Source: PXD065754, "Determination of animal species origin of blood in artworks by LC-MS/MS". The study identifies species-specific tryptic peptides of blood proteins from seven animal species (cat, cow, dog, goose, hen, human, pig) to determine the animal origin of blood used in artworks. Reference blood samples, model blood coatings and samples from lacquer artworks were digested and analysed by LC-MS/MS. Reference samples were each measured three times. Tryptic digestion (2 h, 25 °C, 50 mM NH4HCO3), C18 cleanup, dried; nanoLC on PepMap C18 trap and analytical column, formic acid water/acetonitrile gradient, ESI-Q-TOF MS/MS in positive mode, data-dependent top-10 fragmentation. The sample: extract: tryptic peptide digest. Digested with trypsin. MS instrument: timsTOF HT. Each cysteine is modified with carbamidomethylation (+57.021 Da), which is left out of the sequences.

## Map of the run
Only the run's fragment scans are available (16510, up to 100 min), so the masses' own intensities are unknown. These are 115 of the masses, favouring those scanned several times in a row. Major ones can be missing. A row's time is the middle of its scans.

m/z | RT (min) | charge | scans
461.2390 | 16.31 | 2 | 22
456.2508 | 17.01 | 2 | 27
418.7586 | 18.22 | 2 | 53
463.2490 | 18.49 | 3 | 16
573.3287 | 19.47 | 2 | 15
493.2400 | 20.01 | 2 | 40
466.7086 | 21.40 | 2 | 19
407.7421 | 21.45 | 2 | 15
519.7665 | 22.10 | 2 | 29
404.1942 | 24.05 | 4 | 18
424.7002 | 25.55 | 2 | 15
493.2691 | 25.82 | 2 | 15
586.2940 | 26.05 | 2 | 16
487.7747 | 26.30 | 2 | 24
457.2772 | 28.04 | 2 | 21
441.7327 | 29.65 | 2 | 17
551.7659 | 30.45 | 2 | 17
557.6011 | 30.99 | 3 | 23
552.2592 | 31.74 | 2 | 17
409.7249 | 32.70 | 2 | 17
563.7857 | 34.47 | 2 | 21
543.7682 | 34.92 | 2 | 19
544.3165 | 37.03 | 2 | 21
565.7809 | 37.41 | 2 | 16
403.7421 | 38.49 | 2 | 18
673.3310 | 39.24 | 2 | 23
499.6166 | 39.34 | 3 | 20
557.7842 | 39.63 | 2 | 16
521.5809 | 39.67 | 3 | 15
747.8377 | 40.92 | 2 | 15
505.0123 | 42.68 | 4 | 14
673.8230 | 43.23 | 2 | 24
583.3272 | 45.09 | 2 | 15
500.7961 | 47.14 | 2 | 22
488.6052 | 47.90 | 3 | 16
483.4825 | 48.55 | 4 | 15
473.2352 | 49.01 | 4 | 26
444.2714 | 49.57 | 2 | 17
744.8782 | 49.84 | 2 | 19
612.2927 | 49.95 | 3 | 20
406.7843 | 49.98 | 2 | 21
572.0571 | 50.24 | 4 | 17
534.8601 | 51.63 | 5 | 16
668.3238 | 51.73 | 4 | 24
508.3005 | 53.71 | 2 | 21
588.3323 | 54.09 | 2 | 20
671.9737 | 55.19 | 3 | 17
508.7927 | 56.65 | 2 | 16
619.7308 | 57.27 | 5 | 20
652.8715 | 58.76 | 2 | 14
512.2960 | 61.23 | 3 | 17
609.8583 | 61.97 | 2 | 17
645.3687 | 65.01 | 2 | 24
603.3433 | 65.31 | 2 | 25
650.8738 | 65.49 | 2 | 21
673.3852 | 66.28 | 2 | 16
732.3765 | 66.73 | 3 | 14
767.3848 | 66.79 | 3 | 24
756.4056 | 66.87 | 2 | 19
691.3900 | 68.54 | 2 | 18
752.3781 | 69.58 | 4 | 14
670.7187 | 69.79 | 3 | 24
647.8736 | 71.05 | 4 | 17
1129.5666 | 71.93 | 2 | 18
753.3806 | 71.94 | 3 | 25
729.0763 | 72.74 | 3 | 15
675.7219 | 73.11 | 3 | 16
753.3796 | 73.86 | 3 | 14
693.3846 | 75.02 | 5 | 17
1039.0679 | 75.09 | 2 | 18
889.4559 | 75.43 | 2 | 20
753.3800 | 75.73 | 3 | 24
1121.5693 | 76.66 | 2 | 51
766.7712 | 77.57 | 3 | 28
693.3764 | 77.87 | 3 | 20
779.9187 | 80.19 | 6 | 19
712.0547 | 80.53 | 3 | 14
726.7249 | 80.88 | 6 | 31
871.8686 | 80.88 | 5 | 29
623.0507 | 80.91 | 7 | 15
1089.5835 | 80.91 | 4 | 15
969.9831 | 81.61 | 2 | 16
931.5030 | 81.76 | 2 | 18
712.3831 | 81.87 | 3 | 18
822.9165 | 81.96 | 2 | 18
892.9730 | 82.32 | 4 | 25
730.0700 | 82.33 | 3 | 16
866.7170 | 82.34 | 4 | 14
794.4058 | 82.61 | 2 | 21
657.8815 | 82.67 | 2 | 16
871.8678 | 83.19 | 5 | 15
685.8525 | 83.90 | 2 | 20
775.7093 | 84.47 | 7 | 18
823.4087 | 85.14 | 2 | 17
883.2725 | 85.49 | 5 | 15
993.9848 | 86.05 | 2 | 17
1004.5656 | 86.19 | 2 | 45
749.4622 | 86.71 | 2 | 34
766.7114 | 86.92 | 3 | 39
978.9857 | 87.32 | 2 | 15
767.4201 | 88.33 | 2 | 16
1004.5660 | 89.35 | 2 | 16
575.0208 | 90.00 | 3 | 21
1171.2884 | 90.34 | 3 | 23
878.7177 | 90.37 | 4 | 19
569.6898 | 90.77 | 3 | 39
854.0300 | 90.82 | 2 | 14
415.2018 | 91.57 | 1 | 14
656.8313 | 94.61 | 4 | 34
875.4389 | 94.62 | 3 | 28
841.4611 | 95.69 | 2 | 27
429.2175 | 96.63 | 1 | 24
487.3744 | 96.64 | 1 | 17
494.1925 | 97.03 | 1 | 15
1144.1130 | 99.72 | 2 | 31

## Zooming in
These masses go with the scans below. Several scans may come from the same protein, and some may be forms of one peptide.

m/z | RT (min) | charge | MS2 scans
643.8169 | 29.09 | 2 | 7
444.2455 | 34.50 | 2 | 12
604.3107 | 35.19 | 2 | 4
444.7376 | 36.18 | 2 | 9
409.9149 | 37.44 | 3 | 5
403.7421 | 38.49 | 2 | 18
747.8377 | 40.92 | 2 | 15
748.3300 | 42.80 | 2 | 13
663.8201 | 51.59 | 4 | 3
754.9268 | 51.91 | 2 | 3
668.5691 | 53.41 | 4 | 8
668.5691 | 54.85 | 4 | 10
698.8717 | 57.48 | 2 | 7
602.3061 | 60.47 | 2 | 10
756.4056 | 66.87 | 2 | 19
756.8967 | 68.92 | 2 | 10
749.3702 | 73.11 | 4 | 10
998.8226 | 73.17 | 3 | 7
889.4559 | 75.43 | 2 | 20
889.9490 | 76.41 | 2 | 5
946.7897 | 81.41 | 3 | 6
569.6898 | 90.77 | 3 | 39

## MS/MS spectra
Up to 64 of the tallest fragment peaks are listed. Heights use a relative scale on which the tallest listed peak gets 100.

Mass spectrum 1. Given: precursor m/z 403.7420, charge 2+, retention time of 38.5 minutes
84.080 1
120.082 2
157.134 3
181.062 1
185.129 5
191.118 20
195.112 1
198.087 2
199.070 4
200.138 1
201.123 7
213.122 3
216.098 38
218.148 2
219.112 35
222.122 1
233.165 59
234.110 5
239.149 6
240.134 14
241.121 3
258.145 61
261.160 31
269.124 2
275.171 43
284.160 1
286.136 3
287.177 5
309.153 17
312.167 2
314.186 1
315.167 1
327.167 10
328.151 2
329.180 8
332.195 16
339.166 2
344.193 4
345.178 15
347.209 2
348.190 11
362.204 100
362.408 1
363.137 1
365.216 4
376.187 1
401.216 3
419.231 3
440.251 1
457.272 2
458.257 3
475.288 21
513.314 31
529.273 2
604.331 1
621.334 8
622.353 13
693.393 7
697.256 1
Fragment assignments: 362.20 [y3], 258.15 [y2-NH3], 233.17 [internal FL-CO], 275.17 [y2], 216.10 [internal SQ], 219.11 [internal AF], 261.16 [internal FL], 475.29 [y4], 191.12 [internal AF-CO], 332.20 [b3], 345.18 [y3-NH3], 622.35 [y5], 348.19 [internal FLS], 329.18 [internal LSQ], 693.39 [y6], 201.12 [internal LS], 185.13 [b2], 344.19 [y3-H2O], 419.23 [internal AFLS], 157.13 [a2], 458.26 [y4-NH3], 198.09 [internal SQ-H2O], 120.08 [immonium F], 84.08 [immonium K-NH3], 314.19 [b3-H2O]
Top candidate: LAFLSQK
Estimated confidence: near certain, 98%
Lower-ranked matches: none
From: Albumin (LOC106041911, A0A8B9E9I6)

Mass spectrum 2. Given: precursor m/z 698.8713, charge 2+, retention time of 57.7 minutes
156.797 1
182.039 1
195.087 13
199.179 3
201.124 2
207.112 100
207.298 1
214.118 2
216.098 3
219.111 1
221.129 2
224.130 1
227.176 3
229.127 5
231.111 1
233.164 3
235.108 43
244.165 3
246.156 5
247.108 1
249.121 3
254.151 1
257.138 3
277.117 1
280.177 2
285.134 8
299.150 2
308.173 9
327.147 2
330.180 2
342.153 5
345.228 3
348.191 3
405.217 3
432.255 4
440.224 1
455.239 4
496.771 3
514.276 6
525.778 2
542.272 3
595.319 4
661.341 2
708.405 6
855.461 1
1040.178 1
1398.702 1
Fragment assignments: 207.11 [a2], 235.11 [b2], 195.09 [internal GH], 308.17 [internal LGH], 285.13 [internal HF], 708.41 [y6], 514.28 [a5], 246.16 [y2], 229.13 [y2-NH3], 432.26 [y4], 595.32 [y5], 455.24 [internal FLGH], 348.19 [b3], 542.27 [b5], 345.23 [y3], 405.22 [b4], 257.14 [internal HF-CO], 496.77 [y8^2+], 330.18 [b3-H2O], 855.46 [y7]
Top candidate: SFLGHFIYSVAR
Estimated confidence: near certain, 99%
Lower-ranked matches: none
From: Albumin (LOC106041911, A0A8B9E9I6)

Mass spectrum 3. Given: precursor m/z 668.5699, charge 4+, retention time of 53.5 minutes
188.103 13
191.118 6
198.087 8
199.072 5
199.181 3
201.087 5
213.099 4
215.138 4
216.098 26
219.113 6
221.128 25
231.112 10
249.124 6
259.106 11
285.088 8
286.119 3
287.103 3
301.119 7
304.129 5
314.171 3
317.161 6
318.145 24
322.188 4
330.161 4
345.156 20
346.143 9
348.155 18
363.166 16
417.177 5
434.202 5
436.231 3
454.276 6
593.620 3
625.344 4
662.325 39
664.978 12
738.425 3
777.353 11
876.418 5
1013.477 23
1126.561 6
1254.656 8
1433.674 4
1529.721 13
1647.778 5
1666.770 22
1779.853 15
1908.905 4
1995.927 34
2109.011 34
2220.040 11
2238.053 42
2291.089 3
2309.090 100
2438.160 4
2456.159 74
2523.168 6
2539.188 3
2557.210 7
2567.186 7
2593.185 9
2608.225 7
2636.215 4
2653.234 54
Fragment assignments: 662.33 [y5], 2109.01 [y17], 1995.93 [y16], 216.10 [b2], 221.13 [internal TF-CO], 1013.48 [y8], 1666.77 [y13], 345.16 [b3-H2O], 363.17 [b3], 1779.85 [y14], 188.10 [a2], 1529.72 [y12], 2220.04 [y18-NH3], 777.35 [y6], 231.11 [internal TF-H2O], 1254.66 [y10], 198.09 [b2-H2O], 249.12 [internal TF], 1126.56 [y9], 219.11 [internal FA], 191.12 [internal FA-CO], 199.07 [b2-NH3], 876.42 [y7], 434.20 [b4], 417.18 [b4-NH3], 1908.91 [y15], 2438.16 [y20-NH3], 322.19 [y2], 2291.09 [y19-NH3], 436.23 [y3], 2539.19 [y21-NH3]
Top candidate: NTFAQLSELHCDKLHVDPENFR via the M+1 peak
Estimated confidence: toss-up, 45%
Lower-ranked matches: NTFAQ(+0.98)LSELHCDKLHVDPENFR - toss-up, 40%
Deamidation and a 13C precursor both add about 1 Da.
From: Hemoglobin beta A subunit (HBB, C7EM11) (or a close relative)

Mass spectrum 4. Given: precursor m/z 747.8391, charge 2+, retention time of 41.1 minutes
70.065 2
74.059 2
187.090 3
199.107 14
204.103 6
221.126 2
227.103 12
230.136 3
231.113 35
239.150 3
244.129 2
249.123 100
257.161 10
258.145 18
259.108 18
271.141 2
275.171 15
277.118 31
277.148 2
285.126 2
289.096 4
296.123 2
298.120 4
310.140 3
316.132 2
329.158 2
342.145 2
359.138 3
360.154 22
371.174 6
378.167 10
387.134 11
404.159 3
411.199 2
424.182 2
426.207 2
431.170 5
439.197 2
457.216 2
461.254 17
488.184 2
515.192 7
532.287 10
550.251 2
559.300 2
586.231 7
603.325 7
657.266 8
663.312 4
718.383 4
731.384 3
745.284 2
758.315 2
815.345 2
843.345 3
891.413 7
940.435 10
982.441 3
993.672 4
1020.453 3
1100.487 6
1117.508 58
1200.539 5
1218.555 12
Fragment assignments: 249.12 [a2], 1117.51 [y9], 277.12 [b2], 360.15 [b3-H2O], 258.15 [y2-NH3], 259.11 [b2-H2O], 461.25 [y3], 275.17 [y2], 199.11 [internal TP], 227.10 [internal PE], 1218.56 [y10], 387.13 [internal PEC], 532.29 [y4], 378.17 [b3], 257.16 [y2-H2O], 657.27 [internal PECQAA], 515.19 [internal PECQ], 603.33 [y5], 891.41 [y7], 586.23 [internal PECQA], 1100.49 [y9-NH3], 1200.54 [y10-H2O], 431.17 [internal CQAA], 289.10 [internal CQ], 1020.45 [y8], 731.38 [y6], 70.07 [immonium P], 74.06 [immonium T], 550.25 [y9-H2O^2+], 271.14 [internal QAA], 488.18 [internal TPEC], 457.22 [internal QAAW]
Top candidate: EFTPECQAAWQK
Estimated confidence: near certain, 99%
Lower-ranked matches: none
From: Hemoglobin beta A subunit (HBB, C7EM11) (or a close relative)

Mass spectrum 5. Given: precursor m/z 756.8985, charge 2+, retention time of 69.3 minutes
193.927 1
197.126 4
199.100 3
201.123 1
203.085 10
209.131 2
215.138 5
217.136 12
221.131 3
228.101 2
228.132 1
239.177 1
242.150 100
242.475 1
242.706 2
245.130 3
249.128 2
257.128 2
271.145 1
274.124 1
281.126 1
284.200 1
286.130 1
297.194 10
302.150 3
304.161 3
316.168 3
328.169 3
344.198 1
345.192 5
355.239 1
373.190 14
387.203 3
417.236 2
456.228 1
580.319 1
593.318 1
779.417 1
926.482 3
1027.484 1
Fragment assignments: 242.15 [b3], 373.19 [b4], 203.09 [internal AM], 215.14 [internal IT], 316.17 [internal AMI], 926.48 [y7], 304.16 [y2], 580.32 [y4], 779.42 [y6]
Top candidate: AVAMITFAQYLQ(+0.98)R
Estimated confidence: likely, 80%
Lower-ranked matches: other - long shot, 20%
From: Albumin (LOC106041911, A0A8B9E9I6), if the peptide is right

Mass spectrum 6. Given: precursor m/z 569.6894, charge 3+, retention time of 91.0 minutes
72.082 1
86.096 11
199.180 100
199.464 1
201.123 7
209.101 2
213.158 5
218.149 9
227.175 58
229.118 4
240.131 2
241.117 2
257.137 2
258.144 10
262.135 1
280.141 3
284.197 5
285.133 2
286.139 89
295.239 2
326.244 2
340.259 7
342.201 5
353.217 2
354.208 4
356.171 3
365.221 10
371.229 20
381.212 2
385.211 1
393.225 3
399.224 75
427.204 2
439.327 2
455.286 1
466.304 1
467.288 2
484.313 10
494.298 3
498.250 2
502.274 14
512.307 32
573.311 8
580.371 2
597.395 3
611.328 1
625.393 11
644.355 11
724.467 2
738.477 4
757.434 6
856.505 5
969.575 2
Fragment assignments: 199.18 [a2], 286.14 [internal LGD], 399.22 [b4], 227.18 [b2], 512.31 [b5], 371.23 [a4], 502.27 [y4], 625.39 [b6], 644.36 [y6], 86.10 [immonium L/I], 484.31 [a5], 365.22 [y3], 218.15 [y2], 573.31 [y5], 201.12 [y2-NH3], 340.26 [internal ILI], 757.43 [y7], 213.16 [internal IV], 856.51 [y8], 284.20 [b3], 342.20 [internal DIL], 229.12 [internal DI], 738.48 [b7], 597.40 [a6], 280.14 [internal AAH], 494.30 [b5-H2O], 356.17 [internal AHF], 393.23 [internal LAAH], 285.13 [internal HF], 381.21 [b4-H2O], 969.58 [y9], 326.24 [internal IIV], 439.33 [internal LIIV], 455.29 [internal DILI], 72.08 [immonium V]
Top candidate: LLGDILIIVLAAHFAK
Estimated confidence: near certain, 99%
Lower-ranked matches: none
From: Hemoglobin beta A subunit (HBB, C7EM11) (or a close relative)

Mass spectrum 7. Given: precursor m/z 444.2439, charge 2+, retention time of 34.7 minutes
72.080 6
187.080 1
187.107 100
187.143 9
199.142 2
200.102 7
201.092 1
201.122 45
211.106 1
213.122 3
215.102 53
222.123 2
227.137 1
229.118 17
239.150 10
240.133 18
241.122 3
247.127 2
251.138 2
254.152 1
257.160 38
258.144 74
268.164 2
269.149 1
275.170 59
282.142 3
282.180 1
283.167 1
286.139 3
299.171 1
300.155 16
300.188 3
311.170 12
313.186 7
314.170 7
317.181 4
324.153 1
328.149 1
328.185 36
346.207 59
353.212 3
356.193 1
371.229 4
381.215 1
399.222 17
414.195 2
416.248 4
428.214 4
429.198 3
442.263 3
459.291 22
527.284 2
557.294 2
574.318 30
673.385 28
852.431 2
Fragment assignments: 187.11 [a2], 258.14 [y2-NH3], 275.17 [y2], 346.21 [y3], 215.10 [b2], 201.12 [internal DL-CO], 257.16 [y2-H2O], 328.19 [internal VDL], 574.32 [y5], 673.39 [y6], 459.29 [y4], 229.12 [internal DL], 399.22 [internal VDLA], 300.16 [internal DLA], 200.10 [internal AQ], 314.17 [b3], 313.19 [internal LAQ], 72.08 [immonium V], 428.21 [internal DLAQ], 429.20 [b4], 442.26 [y4-NH3], 557.29 [y5-NH3], 199.14 [internal VV]
Top candidate: DVVDLAQK
Estimated confidence: near certain, 99%
Lower-ranked matches: none
From: Albumin (LOC106041911, A0A8B9E9I6)

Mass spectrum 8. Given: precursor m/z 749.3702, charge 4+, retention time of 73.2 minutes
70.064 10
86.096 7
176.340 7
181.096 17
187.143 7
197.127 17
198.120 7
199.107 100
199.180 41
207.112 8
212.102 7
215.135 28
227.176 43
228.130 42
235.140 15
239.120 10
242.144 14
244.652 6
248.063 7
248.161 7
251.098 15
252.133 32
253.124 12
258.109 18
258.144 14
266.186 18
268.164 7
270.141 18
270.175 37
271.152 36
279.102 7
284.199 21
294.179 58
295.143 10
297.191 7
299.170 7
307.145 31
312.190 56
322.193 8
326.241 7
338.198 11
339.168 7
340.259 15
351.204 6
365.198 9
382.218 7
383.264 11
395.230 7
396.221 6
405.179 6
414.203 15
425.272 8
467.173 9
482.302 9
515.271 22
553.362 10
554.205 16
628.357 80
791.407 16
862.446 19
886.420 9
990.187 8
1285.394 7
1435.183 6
Fragment assignments: 628.36 [b5], 294.18 [internal PTI-H2O], 312.19 [internal PTI], 271.15 [b2], 307.15 [y2], 515.27 [b4], 284.20 [internal ILG], 862.45 [b7], 258.11 [internal AAD], 791.41 [b6], 554.21 [y4], 258.14 [b4^2+], 383.26 [internal ILGV], 70.06 [immonium P], 467.17 [y3], 299.17 [internal GVAA], 86.10 [immonium L/I], 396.22 [b6^2+]
Top candidate: RNPFLYAPTILGVAADYEHALQSCCK
Estimated confidence: very likely, 90%
Lower-ranked matches: none
From: Albumin (LOC106041911, A0A8B9E9I6)

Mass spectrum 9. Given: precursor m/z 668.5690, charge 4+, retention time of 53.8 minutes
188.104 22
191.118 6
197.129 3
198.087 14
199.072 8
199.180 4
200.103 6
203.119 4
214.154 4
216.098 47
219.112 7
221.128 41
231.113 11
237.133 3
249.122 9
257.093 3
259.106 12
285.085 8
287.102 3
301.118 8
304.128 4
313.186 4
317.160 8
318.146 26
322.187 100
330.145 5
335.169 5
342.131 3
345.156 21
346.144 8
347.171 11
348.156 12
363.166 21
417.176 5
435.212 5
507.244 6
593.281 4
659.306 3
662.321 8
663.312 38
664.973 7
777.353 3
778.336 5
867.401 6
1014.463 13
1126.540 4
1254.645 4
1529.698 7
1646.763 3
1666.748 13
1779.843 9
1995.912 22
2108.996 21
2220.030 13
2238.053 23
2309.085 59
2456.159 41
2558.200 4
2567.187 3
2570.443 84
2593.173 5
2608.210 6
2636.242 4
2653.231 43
Fragment assignments: 322.19 [y2], 2309.09 [y19], 216.10 [b2], 221.13 [internal TF-CO], 2456.16 [y20], 2238.05 [y18], 188.10 [a2], 1995.91 [y16], 363.17 [b3], 2109.00 [y17], 345.16 [b3-H2O], 198.09 [b2-H2O], 2220.03 [y18-H2O], 1666.75 [y13], 348.16 [internal FAQ(+0.98)], 231.11 [internal TF-H2O], 249.12 [internal TF], 1779.84 [y14], 346.14 [b3-NH3], 662.32 [y5], 199.07 [b2-NH3], 1529.70 [y12], 219.11 [internal FA], 191.12 [internal FA-CO], 507.24 [y8^2+], 335.17 [a3], 417.18 [b4-NH3], 1254.65 [y10], 1126.54 [y9], 237.13 [internal HV], 659.31 [b6-NH3], 777.35 [y6]
Top candidate: NTFAQ(+0.98)LSELHCDKLHVDPENFR
Estimated confidence: likely, 80%
Lower-ranked matches: NTFAQLSELHCDKLHVDPENFR via the M+1 peak - long shot, 5%; NTFAQLSELHCDKLHVDPEN(+0.98)FR - long shot, 5%
From: Hemoglobin beta A subunit (HBB, C7EM11) (or a close relative)

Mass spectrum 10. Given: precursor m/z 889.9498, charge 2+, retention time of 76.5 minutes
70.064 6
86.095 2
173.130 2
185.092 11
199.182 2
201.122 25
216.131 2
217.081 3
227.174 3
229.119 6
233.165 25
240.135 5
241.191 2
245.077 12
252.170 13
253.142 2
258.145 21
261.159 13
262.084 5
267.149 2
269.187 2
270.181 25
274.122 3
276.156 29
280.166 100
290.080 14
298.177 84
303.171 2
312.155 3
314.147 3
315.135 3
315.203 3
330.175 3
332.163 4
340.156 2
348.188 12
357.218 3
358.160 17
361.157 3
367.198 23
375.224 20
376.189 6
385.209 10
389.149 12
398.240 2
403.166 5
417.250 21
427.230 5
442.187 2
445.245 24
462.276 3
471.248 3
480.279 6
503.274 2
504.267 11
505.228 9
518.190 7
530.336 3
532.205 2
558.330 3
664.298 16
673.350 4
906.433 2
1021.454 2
Fragment assignments: 280.17 [b3-H2O], 298.18 [b3], 276.16 [y2], 233.17 [internal IF-CO], 201.12 [b2], 270.18 [a3], 445.25 [internal PSIF], 367.20 [b4-H2O], 258.15 [y2-H2O], 375.22 [y3], 358.16 [internal LDE], 664.30 [y5], 290.08 [internal CQ(+0.98)], 261.16 [internal IF], 245.08 [internal DE], 389.15 [internal CQ(+0.98)V], 185.09 [internal PS], 504.27 [y4], 385.21 [b4], 505.23 [internal FLDE], 518.19 [internal DEIC], 480.28 [b5-H2O], 70.06 [immonium P], 229.12 [internal LD], 376.19 [internal FLD], 403.17 [internal EIC], 262.08 [internal CQ(+0.98)-CO], 558.33 [internal PSIFL], 471.25 [internal LDEI], 217.08 [internal DE-CO], 274.12 [internal IC], 357.22 [y3-H2O], 532.21 [internal EICQ(+0.98)], 86.10 [immonium L/I], 173.13 [a2], 906.43 [y7], 1021.45 [y8]
Top candidate: SLPSIFLDEICQ(+0.98)VEK
Estimated confidence: near certain, 99%
Lower-ranked matches: none
From: Albumin (LOC106041911, A0A8B9E9I6)

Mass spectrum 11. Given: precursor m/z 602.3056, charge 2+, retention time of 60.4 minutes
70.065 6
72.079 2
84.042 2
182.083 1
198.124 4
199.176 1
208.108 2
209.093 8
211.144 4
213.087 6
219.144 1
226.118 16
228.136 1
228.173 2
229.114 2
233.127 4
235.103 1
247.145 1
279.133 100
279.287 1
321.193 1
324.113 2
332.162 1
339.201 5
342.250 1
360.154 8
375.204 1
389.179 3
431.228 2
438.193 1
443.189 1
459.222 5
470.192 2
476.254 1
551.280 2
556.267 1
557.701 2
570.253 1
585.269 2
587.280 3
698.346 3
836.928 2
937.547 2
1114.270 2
Fragment assignments: 279.13 [y2], 226.12 [internal PQ], 360.15 [internal PDF], 213.09 [internal PD], 70.07 [immonium P], 459.22 [internal PDFV], 339.20 [b3], 198.12 [internal PQ-CO], 211.14 [b2], 389.18 [y3-H2O], 698.35 [b6], 587.28 [internal PDFVQ], 585.27 [internal PQPDF], 551.28 [b5], 72.08 [immonium V], 182.08 [y1], 321.19 [b3-H2O], 375.20 [internal FVQ], 438.19 [internal PQPD], 247.15 [internal FV]
Top candidate: IPQPDFVQPY
Estimated confidence: near certain, 99%
Lower-ranked matches: none
From: Albumin (LOC106041911, A0A8B9E9I6)

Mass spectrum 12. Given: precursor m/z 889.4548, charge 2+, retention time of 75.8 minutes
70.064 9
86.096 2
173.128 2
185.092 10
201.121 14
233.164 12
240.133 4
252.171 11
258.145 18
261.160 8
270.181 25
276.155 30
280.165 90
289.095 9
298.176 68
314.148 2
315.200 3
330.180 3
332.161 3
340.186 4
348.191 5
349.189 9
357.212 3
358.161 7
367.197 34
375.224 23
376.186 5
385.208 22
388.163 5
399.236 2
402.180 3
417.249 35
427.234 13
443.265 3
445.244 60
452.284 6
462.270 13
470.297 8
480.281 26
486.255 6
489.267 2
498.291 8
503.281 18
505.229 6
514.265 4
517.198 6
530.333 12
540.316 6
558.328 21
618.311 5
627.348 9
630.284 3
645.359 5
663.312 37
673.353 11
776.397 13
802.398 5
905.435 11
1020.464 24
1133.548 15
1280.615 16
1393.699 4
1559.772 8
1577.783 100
Against scan 10, the neutral mass is about 0.99 Da lighter. The peaks in common include scan 10's b2, b3, b4, y2 and y3. Moved by the same mass: scan 10's y4 to 503.28, y5 to 663.31, y7 to 905.44, y8 to 1020.46.
Fragment assignments: 1577.78 [y13], 280.17 [b3-H2O], 298.18 [b3], 445.24 [internal PSIF], 663.31 [y5], 367.20 [b4-H2O], 276.16 [y2], 480.28 [b5-H2O], 270.18 [a3], 1020.46 [y8], 375.22 [y3], 385.21 [b4], 558.33 [internal PSIFL], 258.15 [y2-H2O], 503.28 [y4], 1280.62 [y10], 1133.55 [y9], 201.12 [b2], 776.40 [y6], 233.16 [internal IF-CO], 905.44 [y7], 673.35 [internal PSIFLD], 185.09 [internal PS], 289.10 [internal CQ], 627.35 [b6-H2O], 70.06 [immonium P], 498.29 [b5], 1559.77 [y13-H2O], 261.16 [internal IF], 470.30 [a5], 358.16 [internal LDE], 486.26 [y4-NH3], 505.23 [internal FLDE], 388.16 [internal CQV], 645.36 [b6], 348.19 [internal SIF], 376.19 [internal FLD], 1393.70 [y11], 357.21 [y3-H2O], 330.18 [internal SIF-H2O], 402.18 [internal ICQ], 489.27 [internal IFLD], 86.10 [immonium L/I], 173.13 [a2]
Top candidate: SLPSIFLDEICQVEK
Estimated confidence: near certain, 99%
Lower-ranked matches: none
From: Albumin (LOC106041911, A0A8B9E9I6)

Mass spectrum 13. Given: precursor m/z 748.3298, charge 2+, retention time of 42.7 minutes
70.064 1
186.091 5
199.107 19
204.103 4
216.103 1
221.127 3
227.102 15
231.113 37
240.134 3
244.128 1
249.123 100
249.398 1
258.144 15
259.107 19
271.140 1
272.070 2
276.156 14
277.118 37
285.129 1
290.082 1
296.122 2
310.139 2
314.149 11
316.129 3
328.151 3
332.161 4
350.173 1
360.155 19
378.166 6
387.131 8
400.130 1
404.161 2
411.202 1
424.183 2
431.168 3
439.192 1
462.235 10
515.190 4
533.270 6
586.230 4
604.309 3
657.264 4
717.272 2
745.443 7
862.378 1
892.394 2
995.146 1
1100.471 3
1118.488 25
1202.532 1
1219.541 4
Compared with scan 4, this peptide measures about 0.98 Da heavier. Recurring here: scan 4's b2 and b3. Moved by the same mass: that scan's y2 to 276.16, y3 to 462.24, y4 to 533.27, y5 to 604.31, y7 to 892.39.
Fragment assignments: 249.12 [a2], 277.12 [b2], 1118.49 [y9], 360.16 [b3-H2O], 259.11 [b2-H2O], 199.11 [internal TP], 258.14 [y2-H2O], 227.10 [internal PE], 276.16 [y2], 462.24 [y3], 387.13 [internal PEC], 378.17 [b3], 533.27 [y4], 657.26 [internal PECQAA], 1219.54 [y10], 586.23 [internal PECQA], 515.19 [internal PECQ], 604.31 [y5], 431.17 [internal CQAA], 328.15 [internal TPE], 316.13 [internal WQ(+0.98)], 310.14 [internal TPE-H2O], 892.39 [y7], 272.07 [internal EC-H2O], 290.08 [internal EC], 70.06 [immonium P], 271.14 [internal QAA], 350.17 [a3]
Top candidate: EFTPECQAAWQ(+0.98)K
Estimated confidence: very likely, 90%
Lower-ranked matches: none
From: Hemoglobin beta A subunit (HBB, C7EM11) (or a close relative)

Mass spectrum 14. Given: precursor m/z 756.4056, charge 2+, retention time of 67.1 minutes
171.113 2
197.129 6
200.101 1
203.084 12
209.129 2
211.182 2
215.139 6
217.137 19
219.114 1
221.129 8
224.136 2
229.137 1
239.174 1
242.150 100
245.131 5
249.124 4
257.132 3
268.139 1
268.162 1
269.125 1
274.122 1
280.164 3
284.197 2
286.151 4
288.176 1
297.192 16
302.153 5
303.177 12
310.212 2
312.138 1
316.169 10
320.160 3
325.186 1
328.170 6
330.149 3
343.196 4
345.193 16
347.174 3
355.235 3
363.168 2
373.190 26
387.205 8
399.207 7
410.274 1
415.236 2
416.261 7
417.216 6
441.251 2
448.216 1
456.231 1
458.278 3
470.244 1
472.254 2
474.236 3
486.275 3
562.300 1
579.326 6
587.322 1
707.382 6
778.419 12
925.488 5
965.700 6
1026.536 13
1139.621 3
Fragment assignments: 242.15 [b3], 373.19 [b4], 217.14 [internal MI-CO], 345.19 [a4], 1026.54 [y8], 203.08 [internal AM], 303.18 [y2], 778.42 [y6], 316.17 [internal AMI], 221.13 [internal TF-CO], 416.26 [y3], 707.38 [y5], 215.14 [internal IT], 579.33 [y4], 417.22 [internal AMIT], 197.13 [internal IT-H2O], 245.13 [internal MI], 302.15 [internal VAM], 925.49 [y7], 286.15 [y2-NH3], 249.12 [internal TF], 347.17 [internal FAQ], 458.28 [a5], 486.28 [b5], 1139.62 [y9], 320.16 [internal TFA], 415.24 [internal VAMI], 224.14 [b3-H2O], 171.11 [b2], 363.17 [internal AQY], 448.22 [internal TFAQ], 200.10 [internal AQ], 562.30 [y4-NH3], 219.11 [internal FA], 587.32 [b6]
Top candidate: AVAMITFAQYLQR
Estimated confidence: near certain, 99%
Lower-ranked matches: none
From: Albumin (LOC106041911, A0A8B9E9I6)

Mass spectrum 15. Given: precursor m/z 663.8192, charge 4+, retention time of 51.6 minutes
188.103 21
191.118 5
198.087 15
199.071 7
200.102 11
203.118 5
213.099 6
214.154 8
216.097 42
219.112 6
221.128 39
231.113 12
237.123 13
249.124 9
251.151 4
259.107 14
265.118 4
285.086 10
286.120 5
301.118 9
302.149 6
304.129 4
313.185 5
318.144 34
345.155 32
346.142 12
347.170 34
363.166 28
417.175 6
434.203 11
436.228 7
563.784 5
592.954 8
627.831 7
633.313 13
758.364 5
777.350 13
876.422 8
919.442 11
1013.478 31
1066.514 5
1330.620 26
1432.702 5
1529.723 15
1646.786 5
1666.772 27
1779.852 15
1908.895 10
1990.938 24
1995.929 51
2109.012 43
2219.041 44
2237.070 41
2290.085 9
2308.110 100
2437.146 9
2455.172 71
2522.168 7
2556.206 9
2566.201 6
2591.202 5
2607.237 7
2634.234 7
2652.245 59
Fragment assignments: 2652.25 [p], 2219.04 [y18], 216.10 [b2], 347.17 [internal FAQ], 345.16 [b3-H2O], 1013.48 [y8], 363.17 [b3], 1666.77 [y13], 1990.94 [b17], 188.10 [a2], 1529.72 [y12], 198.09 [b2-H2O], 1779.85 [y14], 777.35 [y6], 346.14 [b3-NH3], 434.20 [b4], 1908.90 [y15], 2290.09 [y19], 2437.15 [y20], 592.95 [b15^3+], 876.42 [y7], 199.07 [b2-NH3], 627.83 [y10^2+], 436.23 [y3], 417.18 [b4-NH3], 313.19 [internal AQL], 563.78 [y9^2+]
Top candidate: NTFAQLS(-18.01)ELHCDKLHVDPENFR
Estimated confidence: toss-up, 50%
Lower-ranked matches: NTFAQLSE(-18.01)LHCDKLHVDPENFR - long shot, 20%; other - long shot, 30%
These differ only in where the modification sits.
From: Hemoglobin beta A subunit (HBB, C7EM11) (or a close relative), if the peptide is right

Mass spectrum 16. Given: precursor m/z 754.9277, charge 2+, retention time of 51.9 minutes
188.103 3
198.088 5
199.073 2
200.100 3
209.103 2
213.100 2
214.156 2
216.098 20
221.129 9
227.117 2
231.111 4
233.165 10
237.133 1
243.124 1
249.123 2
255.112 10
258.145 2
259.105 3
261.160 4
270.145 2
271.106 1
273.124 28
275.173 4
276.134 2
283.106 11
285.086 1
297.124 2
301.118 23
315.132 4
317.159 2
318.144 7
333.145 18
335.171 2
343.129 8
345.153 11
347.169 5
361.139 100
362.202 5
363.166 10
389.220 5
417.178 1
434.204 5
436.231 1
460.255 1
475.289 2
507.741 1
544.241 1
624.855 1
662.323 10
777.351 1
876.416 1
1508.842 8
Compared with scan 1, the neutral mass is about 702.37 Da heavier. Recurring here: that scan's y2, y3 and y4.
Fragment assignments: 233.17 [a2], 1508.84 [p], 389.22 [b3], 362.20 [y3], 261.16 [b2], 275.17 [y2], 258.15 [y2-NH3], 475.29 [y4], 460.26 [b4], 624.86 [y11^2+]
Top candidate: IFQADKLAFLSQK
Estimated confidence: very likely, 90%
Lower-ranked matches: none
From: Albumin (LOC106041911, A0A8B9E9I6)

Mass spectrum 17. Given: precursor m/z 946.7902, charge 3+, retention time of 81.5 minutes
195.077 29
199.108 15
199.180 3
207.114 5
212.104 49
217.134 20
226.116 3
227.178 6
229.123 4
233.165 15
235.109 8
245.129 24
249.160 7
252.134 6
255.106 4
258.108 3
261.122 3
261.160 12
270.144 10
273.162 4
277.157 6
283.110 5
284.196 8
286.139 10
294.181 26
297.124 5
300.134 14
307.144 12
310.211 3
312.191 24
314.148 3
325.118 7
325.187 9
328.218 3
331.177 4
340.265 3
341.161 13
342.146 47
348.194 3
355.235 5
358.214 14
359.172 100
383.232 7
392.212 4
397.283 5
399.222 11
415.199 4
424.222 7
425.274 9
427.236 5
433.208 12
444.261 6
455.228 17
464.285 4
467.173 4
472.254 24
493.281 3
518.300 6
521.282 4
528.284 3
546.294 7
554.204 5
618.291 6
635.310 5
Compared with scan 8, the neutral mass is about 156.10 Da lighter. Shared peaks include scan 8's y2, y3 and y4. Moved by the same mass: that scan's b4 to 359.17 (b3 here), b5 to 472.25 (b4 here), b6 to 635.31 (b5 here).
Fragment assignments: 359.17 [b3], 212.10 [b2], 342.15 [b3-NH3], 195.08 [b2-NH3], 294.18 [internal PTI-H2O], 472.25 [b4], 312.19 [internal PTI], 245.13 [internal PF], 217.13 [internal PF-CO], 455.23 [b4-NH3], 233.17 [internal FL-CO], 199.11 [internal PT], 358.21 [internal PFL], 341.16 [b3-H2O], 261.16 [internal FL], 433.21 [internal YAPT], 307.14 [y2], 270.14 [internal APT], 425.27 [internal PTIL], 284.20 [internal ILG], 235.11 [internal YA], 424.22 [internal FLY], 618.29 [b5-NH3], 252.13 [internal APT-H2O], 444.26 [a4], 635.31 [b5], 554.20 [y4], 207.11 [internal YA-CO], 467.17 [y3], 331.18 [a3], 258.11 [internal AAD]
Top candidate: NPFLYAPTILGVAADYEHALQSCCK
Estimated confidence: very likely, 90%
Lower-ranked matches: none
From: Albumin (LOC106041911, A0A8B9E9I6)

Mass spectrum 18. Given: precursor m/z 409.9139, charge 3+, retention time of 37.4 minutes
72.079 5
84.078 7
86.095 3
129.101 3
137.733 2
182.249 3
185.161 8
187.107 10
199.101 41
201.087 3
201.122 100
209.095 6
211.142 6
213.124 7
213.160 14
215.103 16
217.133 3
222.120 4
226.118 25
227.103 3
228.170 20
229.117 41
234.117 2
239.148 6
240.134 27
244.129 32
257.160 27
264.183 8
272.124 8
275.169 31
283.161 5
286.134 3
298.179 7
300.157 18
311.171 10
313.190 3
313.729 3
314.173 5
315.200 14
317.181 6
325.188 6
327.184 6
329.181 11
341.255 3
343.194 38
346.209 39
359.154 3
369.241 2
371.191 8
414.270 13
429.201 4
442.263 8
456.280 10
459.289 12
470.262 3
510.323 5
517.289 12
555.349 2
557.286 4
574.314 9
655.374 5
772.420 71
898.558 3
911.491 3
Against scan 7, the neutral mass is about 340.25 Da heavier. The peaks in common include scan 7's y2, y3, y4 and y5. Moved by the same mass: that scan's b2 to 555.35 (b5 here).
Fragment assignments: 346.21 [y3], 275.17 [y2], 257.16 [y2-H2O], 213.16 [b2], 459.29 [y4], 329.18 [y3-NH3], 456.28 [b4], 574.31 [y5], 442.26 [y4-NH3], 655.37 [y6-H2O], 72.08 [immonium V], 557.29 [y5-NH3], 129.10 [y1-H2O], 86.10 [immonium L/I], 341.26 [b3], 555.35 [b5]
Top candidate: LVKDVVDLAQK
Estimated confidence: near certain, 99%
Lower-ranked matches: none
From: Albumin (LOC106041911, A0A8B9E9I6)

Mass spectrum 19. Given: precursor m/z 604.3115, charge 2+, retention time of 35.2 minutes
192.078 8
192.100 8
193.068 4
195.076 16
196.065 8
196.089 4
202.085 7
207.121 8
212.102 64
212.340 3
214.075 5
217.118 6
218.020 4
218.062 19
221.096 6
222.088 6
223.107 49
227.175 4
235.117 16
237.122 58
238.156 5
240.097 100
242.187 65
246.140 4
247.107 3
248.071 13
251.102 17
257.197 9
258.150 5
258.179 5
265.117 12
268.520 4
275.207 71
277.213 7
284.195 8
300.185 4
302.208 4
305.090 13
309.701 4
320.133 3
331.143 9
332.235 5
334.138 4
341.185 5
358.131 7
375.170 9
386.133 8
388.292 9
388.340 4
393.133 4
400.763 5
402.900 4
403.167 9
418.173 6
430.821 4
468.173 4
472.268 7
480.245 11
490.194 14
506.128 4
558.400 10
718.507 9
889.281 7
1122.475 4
Fragment assignments: 240.10 [b2], 275.21 [y2], 212.10 [a2], 490.19 [b4], 305.09 [internal SCG], 558.40 [y5], 331.14 [internal CGI], 388.29 [y3], 375.17 [a3], 403.17 [b3], 257.20 [y2-H2O], 386.13 [b3-NH3], 284.20 [internal GIL], 418.17 [internal SCGI], 222.09 [b2-H2O], 258.18 [y2-NH3]
Top candidate: (-17.03)-QQYSCGILKK
Estimated confidence: near certain, 99%
Lower-ranked matches: none
From: Albumin (LOC106041911, A0A8B9E9I6)

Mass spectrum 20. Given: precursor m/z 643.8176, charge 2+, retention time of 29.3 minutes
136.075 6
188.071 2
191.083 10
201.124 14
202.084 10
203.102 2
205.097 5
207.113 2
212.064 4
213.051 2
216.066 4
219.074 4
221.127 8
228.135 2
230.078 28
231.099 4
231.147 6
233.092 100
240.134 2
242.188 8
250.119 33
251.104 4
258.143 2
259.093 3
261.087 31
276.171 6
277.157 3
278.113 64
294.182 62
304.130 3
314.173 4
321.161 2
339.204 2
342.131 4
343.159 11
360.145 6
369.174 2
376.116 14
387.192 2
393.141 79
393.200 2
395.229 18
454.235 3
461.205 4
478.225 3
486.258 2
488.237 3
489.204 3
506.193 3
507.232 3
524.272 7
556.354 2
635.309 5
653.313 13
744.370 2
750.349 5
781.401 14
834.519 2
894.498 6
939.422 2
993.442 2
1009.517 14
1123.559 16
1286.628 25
Fragment assignments: 393.14 [b3], 278.11 [b2], 294.18 [y2], 250.12 [a2], 261.09 [b2-NH3], 230.08 [internal ND], 1286.63 [p], 395.23 [y3], 1123.56 [y9], 1009.52 [y8], 376.12 [b3-NH3], 781.40 [y6], 653.31 [y5], 343.16 [internal NDL], 202.08 [internal ND-CO], 242.19 [internal LK], 524.27 [y4], 894.50 [y7], 276.17 [y2-H2O], 136.08 [immonium Y], 635.31 [p-NH3^2+], 231.10 [internal ET], 488.24 [internal KEET], 277.16 [y2-NH3], 489.20 [b4-NH3], 259.09 [internal EE], 203.10 [internal ET-CO], 258.14 [internal KE], 993.44 [b8], 240.13 [internal KE-H2O], 486.26 [internal DLKE]
Top candidate: YNDLKEETFK
Estimated confidence: near certain, 99%
Lower-ranked matches: none
From: Albumin (LOC106041911, A0A8B9E9I6)

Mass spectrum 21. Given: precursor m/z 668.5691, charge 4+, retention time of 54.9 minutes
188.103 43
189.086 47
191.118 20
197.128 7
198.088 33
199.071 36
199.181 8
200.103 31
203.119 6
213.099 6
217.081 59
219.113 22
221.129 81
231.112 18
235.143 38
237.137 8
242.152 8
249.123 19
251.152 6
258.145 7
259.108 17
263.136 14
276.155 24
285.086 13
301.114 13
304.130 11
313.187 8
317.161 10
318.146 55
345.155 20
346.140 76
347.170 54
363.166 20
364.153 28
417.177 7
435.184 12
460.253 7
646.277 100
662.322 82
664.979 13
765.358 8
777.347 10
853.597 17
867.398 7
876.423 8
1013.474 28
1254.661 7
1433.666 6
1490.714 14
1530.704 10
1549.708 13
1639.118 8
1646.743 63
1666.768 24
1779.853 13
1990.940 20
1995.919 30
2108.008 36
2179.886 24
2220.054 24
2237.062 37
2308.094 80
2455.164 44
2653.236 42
Fragment assignments: 662.32 [y5], 2308.09 [y19], 346.14 [b3-H2O], 217.08 [b2], 347.17 [internal FAQ], 189.09 [a2], 2455.16 [y20], 2237.06 [y18], 199.07 [b2-H2O], 1995.92 [y16], 364.15 [b3], 1013.47 [y8], 2220.05 [y18-NH3], 1666.77 [y13], 1779.85 [y14], 435.18 [b4], 777.35 [y6], 313.19 [internal AQL], 876.42 [y7], 765.36 [y12^2+], 1254.66 [y10], 417.18 [b4-H2O], 460.25 [internal FAQL]
Top candidate: N(+0.98)TFAQLSELHCDKLHVDPENFR
Estimated confidence: likely, 75%
Lower-ranked matches: NTFAQ(+0.98)LSELHCDKLHVDPENFR - long shot, 15%
These differ only in where the modification sits.
From: Hemoglobin beta A subunit (HBB, C7EM11) (or a close relative)

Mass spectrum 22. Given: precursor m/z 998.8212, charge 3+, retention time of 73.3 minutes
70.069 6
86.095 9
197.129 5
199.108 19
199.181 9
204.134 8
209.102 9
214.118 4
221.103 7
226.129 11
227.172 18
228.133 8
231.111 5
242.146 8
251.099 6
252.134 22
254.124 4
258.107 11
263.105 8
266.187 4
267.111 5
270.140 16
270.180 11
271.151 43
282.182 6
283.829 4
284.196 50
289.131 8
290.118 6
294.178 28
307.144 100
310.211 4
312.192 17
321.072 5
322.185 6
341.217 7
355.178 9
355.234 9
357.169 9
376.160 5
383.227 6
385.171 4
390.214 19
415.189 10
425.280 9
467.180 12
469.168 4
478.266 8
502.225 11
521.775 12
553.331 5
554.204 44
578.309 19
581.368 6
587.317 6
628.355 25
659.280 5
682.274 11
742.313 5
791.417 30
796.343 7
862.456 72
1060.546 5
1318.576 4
Same neutral mass as scan 8, at another charge and at about the same time. Shared peaks include scan 8's b2, b5, b6, b7, y2 and y4.
Fragment assignments: 307.14 [y2], 862.46 [b7], 284.20 [internal ILG], 554.20 [y4], 271.15 [b2], 791.42 [b6], 294.18 [internal PTI-H2O], 628.36 [b5], 199.11 [internal PT], 312.19 [internal PTI], 521.78 [b9-H2O^2+], 270.18 [internal LGV], 258.11 [internal AAD], 502.23 [y8^2+], 86.10 [immonium L/I], 209.10 [internal HA], 228.13 [internal GVA], 289.13 [y2-H2O], 341.22 [internal LGVA], 581.37 [internal PTILGV], 383.23 [internal APTI], 322.19 [internal HAL], 290.12 [y2-NH3], 587.32 [b10^2+], 1060.55 [b9], 267.11 [internal EH], 254.12 [b2-NH3]
Top candidate: RNPFLYAPTILGVAADYEHALQSCCK
Estimated confidence: very likely, 90%
Lower-ranked matches: none
From: Albumin (LOC106041911, A0A8B9E9I6)

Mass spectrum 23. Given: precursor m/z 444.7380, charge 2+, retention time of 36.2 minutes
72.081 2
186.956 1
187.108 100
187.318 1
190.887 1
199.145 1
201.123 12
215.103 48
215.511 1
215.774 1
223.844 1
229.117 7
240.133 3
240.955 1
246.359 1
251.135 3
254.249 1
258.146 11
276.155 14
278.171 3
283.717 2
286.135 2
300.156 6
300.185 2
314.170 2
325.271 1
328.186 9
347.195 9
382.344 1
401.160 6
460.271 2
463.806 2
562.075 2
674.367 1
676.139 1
Relative to scan 7, the neutral mass is about 0.99 Da heavier. Shared peaks include scan 7's b2 and b3. Shifted by that mass: scan 7's y2 to 276.16, y3 to 347.20, y4 to 460.27, y6 to 674.37.
Fragment assignments: 187.11 [a2], 215.10 [b2], 276.16 [y2], 201.12 [internal DL-CO], 258.15 [y2-H2O], 347.20 [y3], 328.19 [internal VDL], 229.12 [internal DL], 300.16 [internal DLA], 460.27 [y4], 314.17 [b3], 72.08 [immonium V], 199.15 [internal VV], 674.37 [y6]
Top candidate: DVVDLAQ(+0.98)K
Estimated confidence: likely, 65%
Lower-ranked matches: other - long shot, 35%
From: Albumin (LOC106041911, A0A8B9E9I6), if the peptide is right

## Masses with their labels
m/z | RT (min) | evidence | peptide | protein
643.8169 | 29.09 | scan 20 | YNDLKEETFK | Albumin (A0A8B9E9I6)
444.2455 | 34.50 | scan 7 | DVVDLAQK | Albumin (A0A8B9E9I6)
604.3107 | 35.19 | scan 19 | (-17.03)-QQYSCGILKK | Albumin (A0A8B9E9I6)
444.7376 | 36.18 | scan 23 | DVVDLAQ(+0.98)K (uncertain) | Albumin (A0A8B9E9I6), if the peptide is right
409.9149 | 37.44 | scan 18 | LVKDVVDLAQK | Albumin (A0A8B9E9I6)
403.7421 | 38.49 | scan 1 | LAFLSQK | Albumin (A0A8B9E9I6)
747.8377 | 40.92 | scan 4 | EFTPECQAAWQK | HBB (or a close relative)
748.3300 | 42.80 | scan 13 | EFTPECQAAWQ(+0.98)K | HBB (or a close relative)
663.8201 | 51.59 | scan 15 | NTFAQLS(-18.01)ELHCDKLHVDPENFR (only a guess) | HBB (or a close relative), if the peptide is right
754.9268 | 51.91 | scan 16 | IFQADKLAFLSQK | Albumin (A0A8B9E9I6)
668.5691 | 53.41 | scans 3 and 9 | NTFAQ(+0.98)LSELHCDKLHVDPENFR (modification uncertain) | HBB (or a close relative)
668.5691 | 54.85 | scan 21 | N(+0.98)TFAQLSELHCDKLHVDPENFR (site uncertain) | HBB (or a close relative)
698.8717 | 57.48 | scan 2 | SFLGHFIYSVAR | Albumin (A0A8B9E9I6)
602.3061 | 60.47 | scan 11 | IPQPDFVQPY | Albumin (A0A8B9E9I6)
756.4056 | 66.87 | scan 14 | AVAMITFAQYLQR | Albumin (A0A8B9E9I6)
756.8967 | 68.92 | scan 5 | AVAMITFAQYLQ(+0.98)R (uncertain) | Albumin (A0A8B9E9I6), if the peptide is right
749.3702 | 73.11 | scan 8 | RNPFLYAPTILGVAADYEHALQSCCK | Albumin (A0A8B9E9I6)
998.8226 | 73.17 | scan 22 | RNPFLYAPTILGVAADYEHALQSCCK | Albumin (A0A8B9E9I6)
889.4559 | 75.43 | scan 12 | SLPSIFLDEICQVEK | Albumin (A0A8B9E9I6)
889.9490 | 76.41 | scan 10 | SLPSIFLDEICQ(+0.98)VEK | Albumin (A0A8B9E9I6)
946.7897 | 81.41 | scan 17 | NPFLYAPTILGVAADYEHALQSCCK | Albumin (A0A8B9E9I6)
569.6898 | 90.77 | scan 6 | LLGDILIIVLAAHFAK | HBB (or a close relative)

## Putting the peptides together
- Scans 1, 2, 7, 8, 10, 11, 12, 14, 16, 17, 18, 19, 20 and 22: 12 peptides of Albumin (LOC106041911, A0A8B9E9I6). These scans cover residues 38-60, 69-79, 92-106, 134-143, 161-198, 224-233 and 238-250 of its 615 residues. Scans 5 and 23 may belong here too.
- Scans 3, 4, 6, 9, 13 and 21: 3 peptides of Hemoglobin beta A subunit (HBB, C7EM11). These scans cover residues 84-133 of its 147 residues. Scan 15 may belong here too.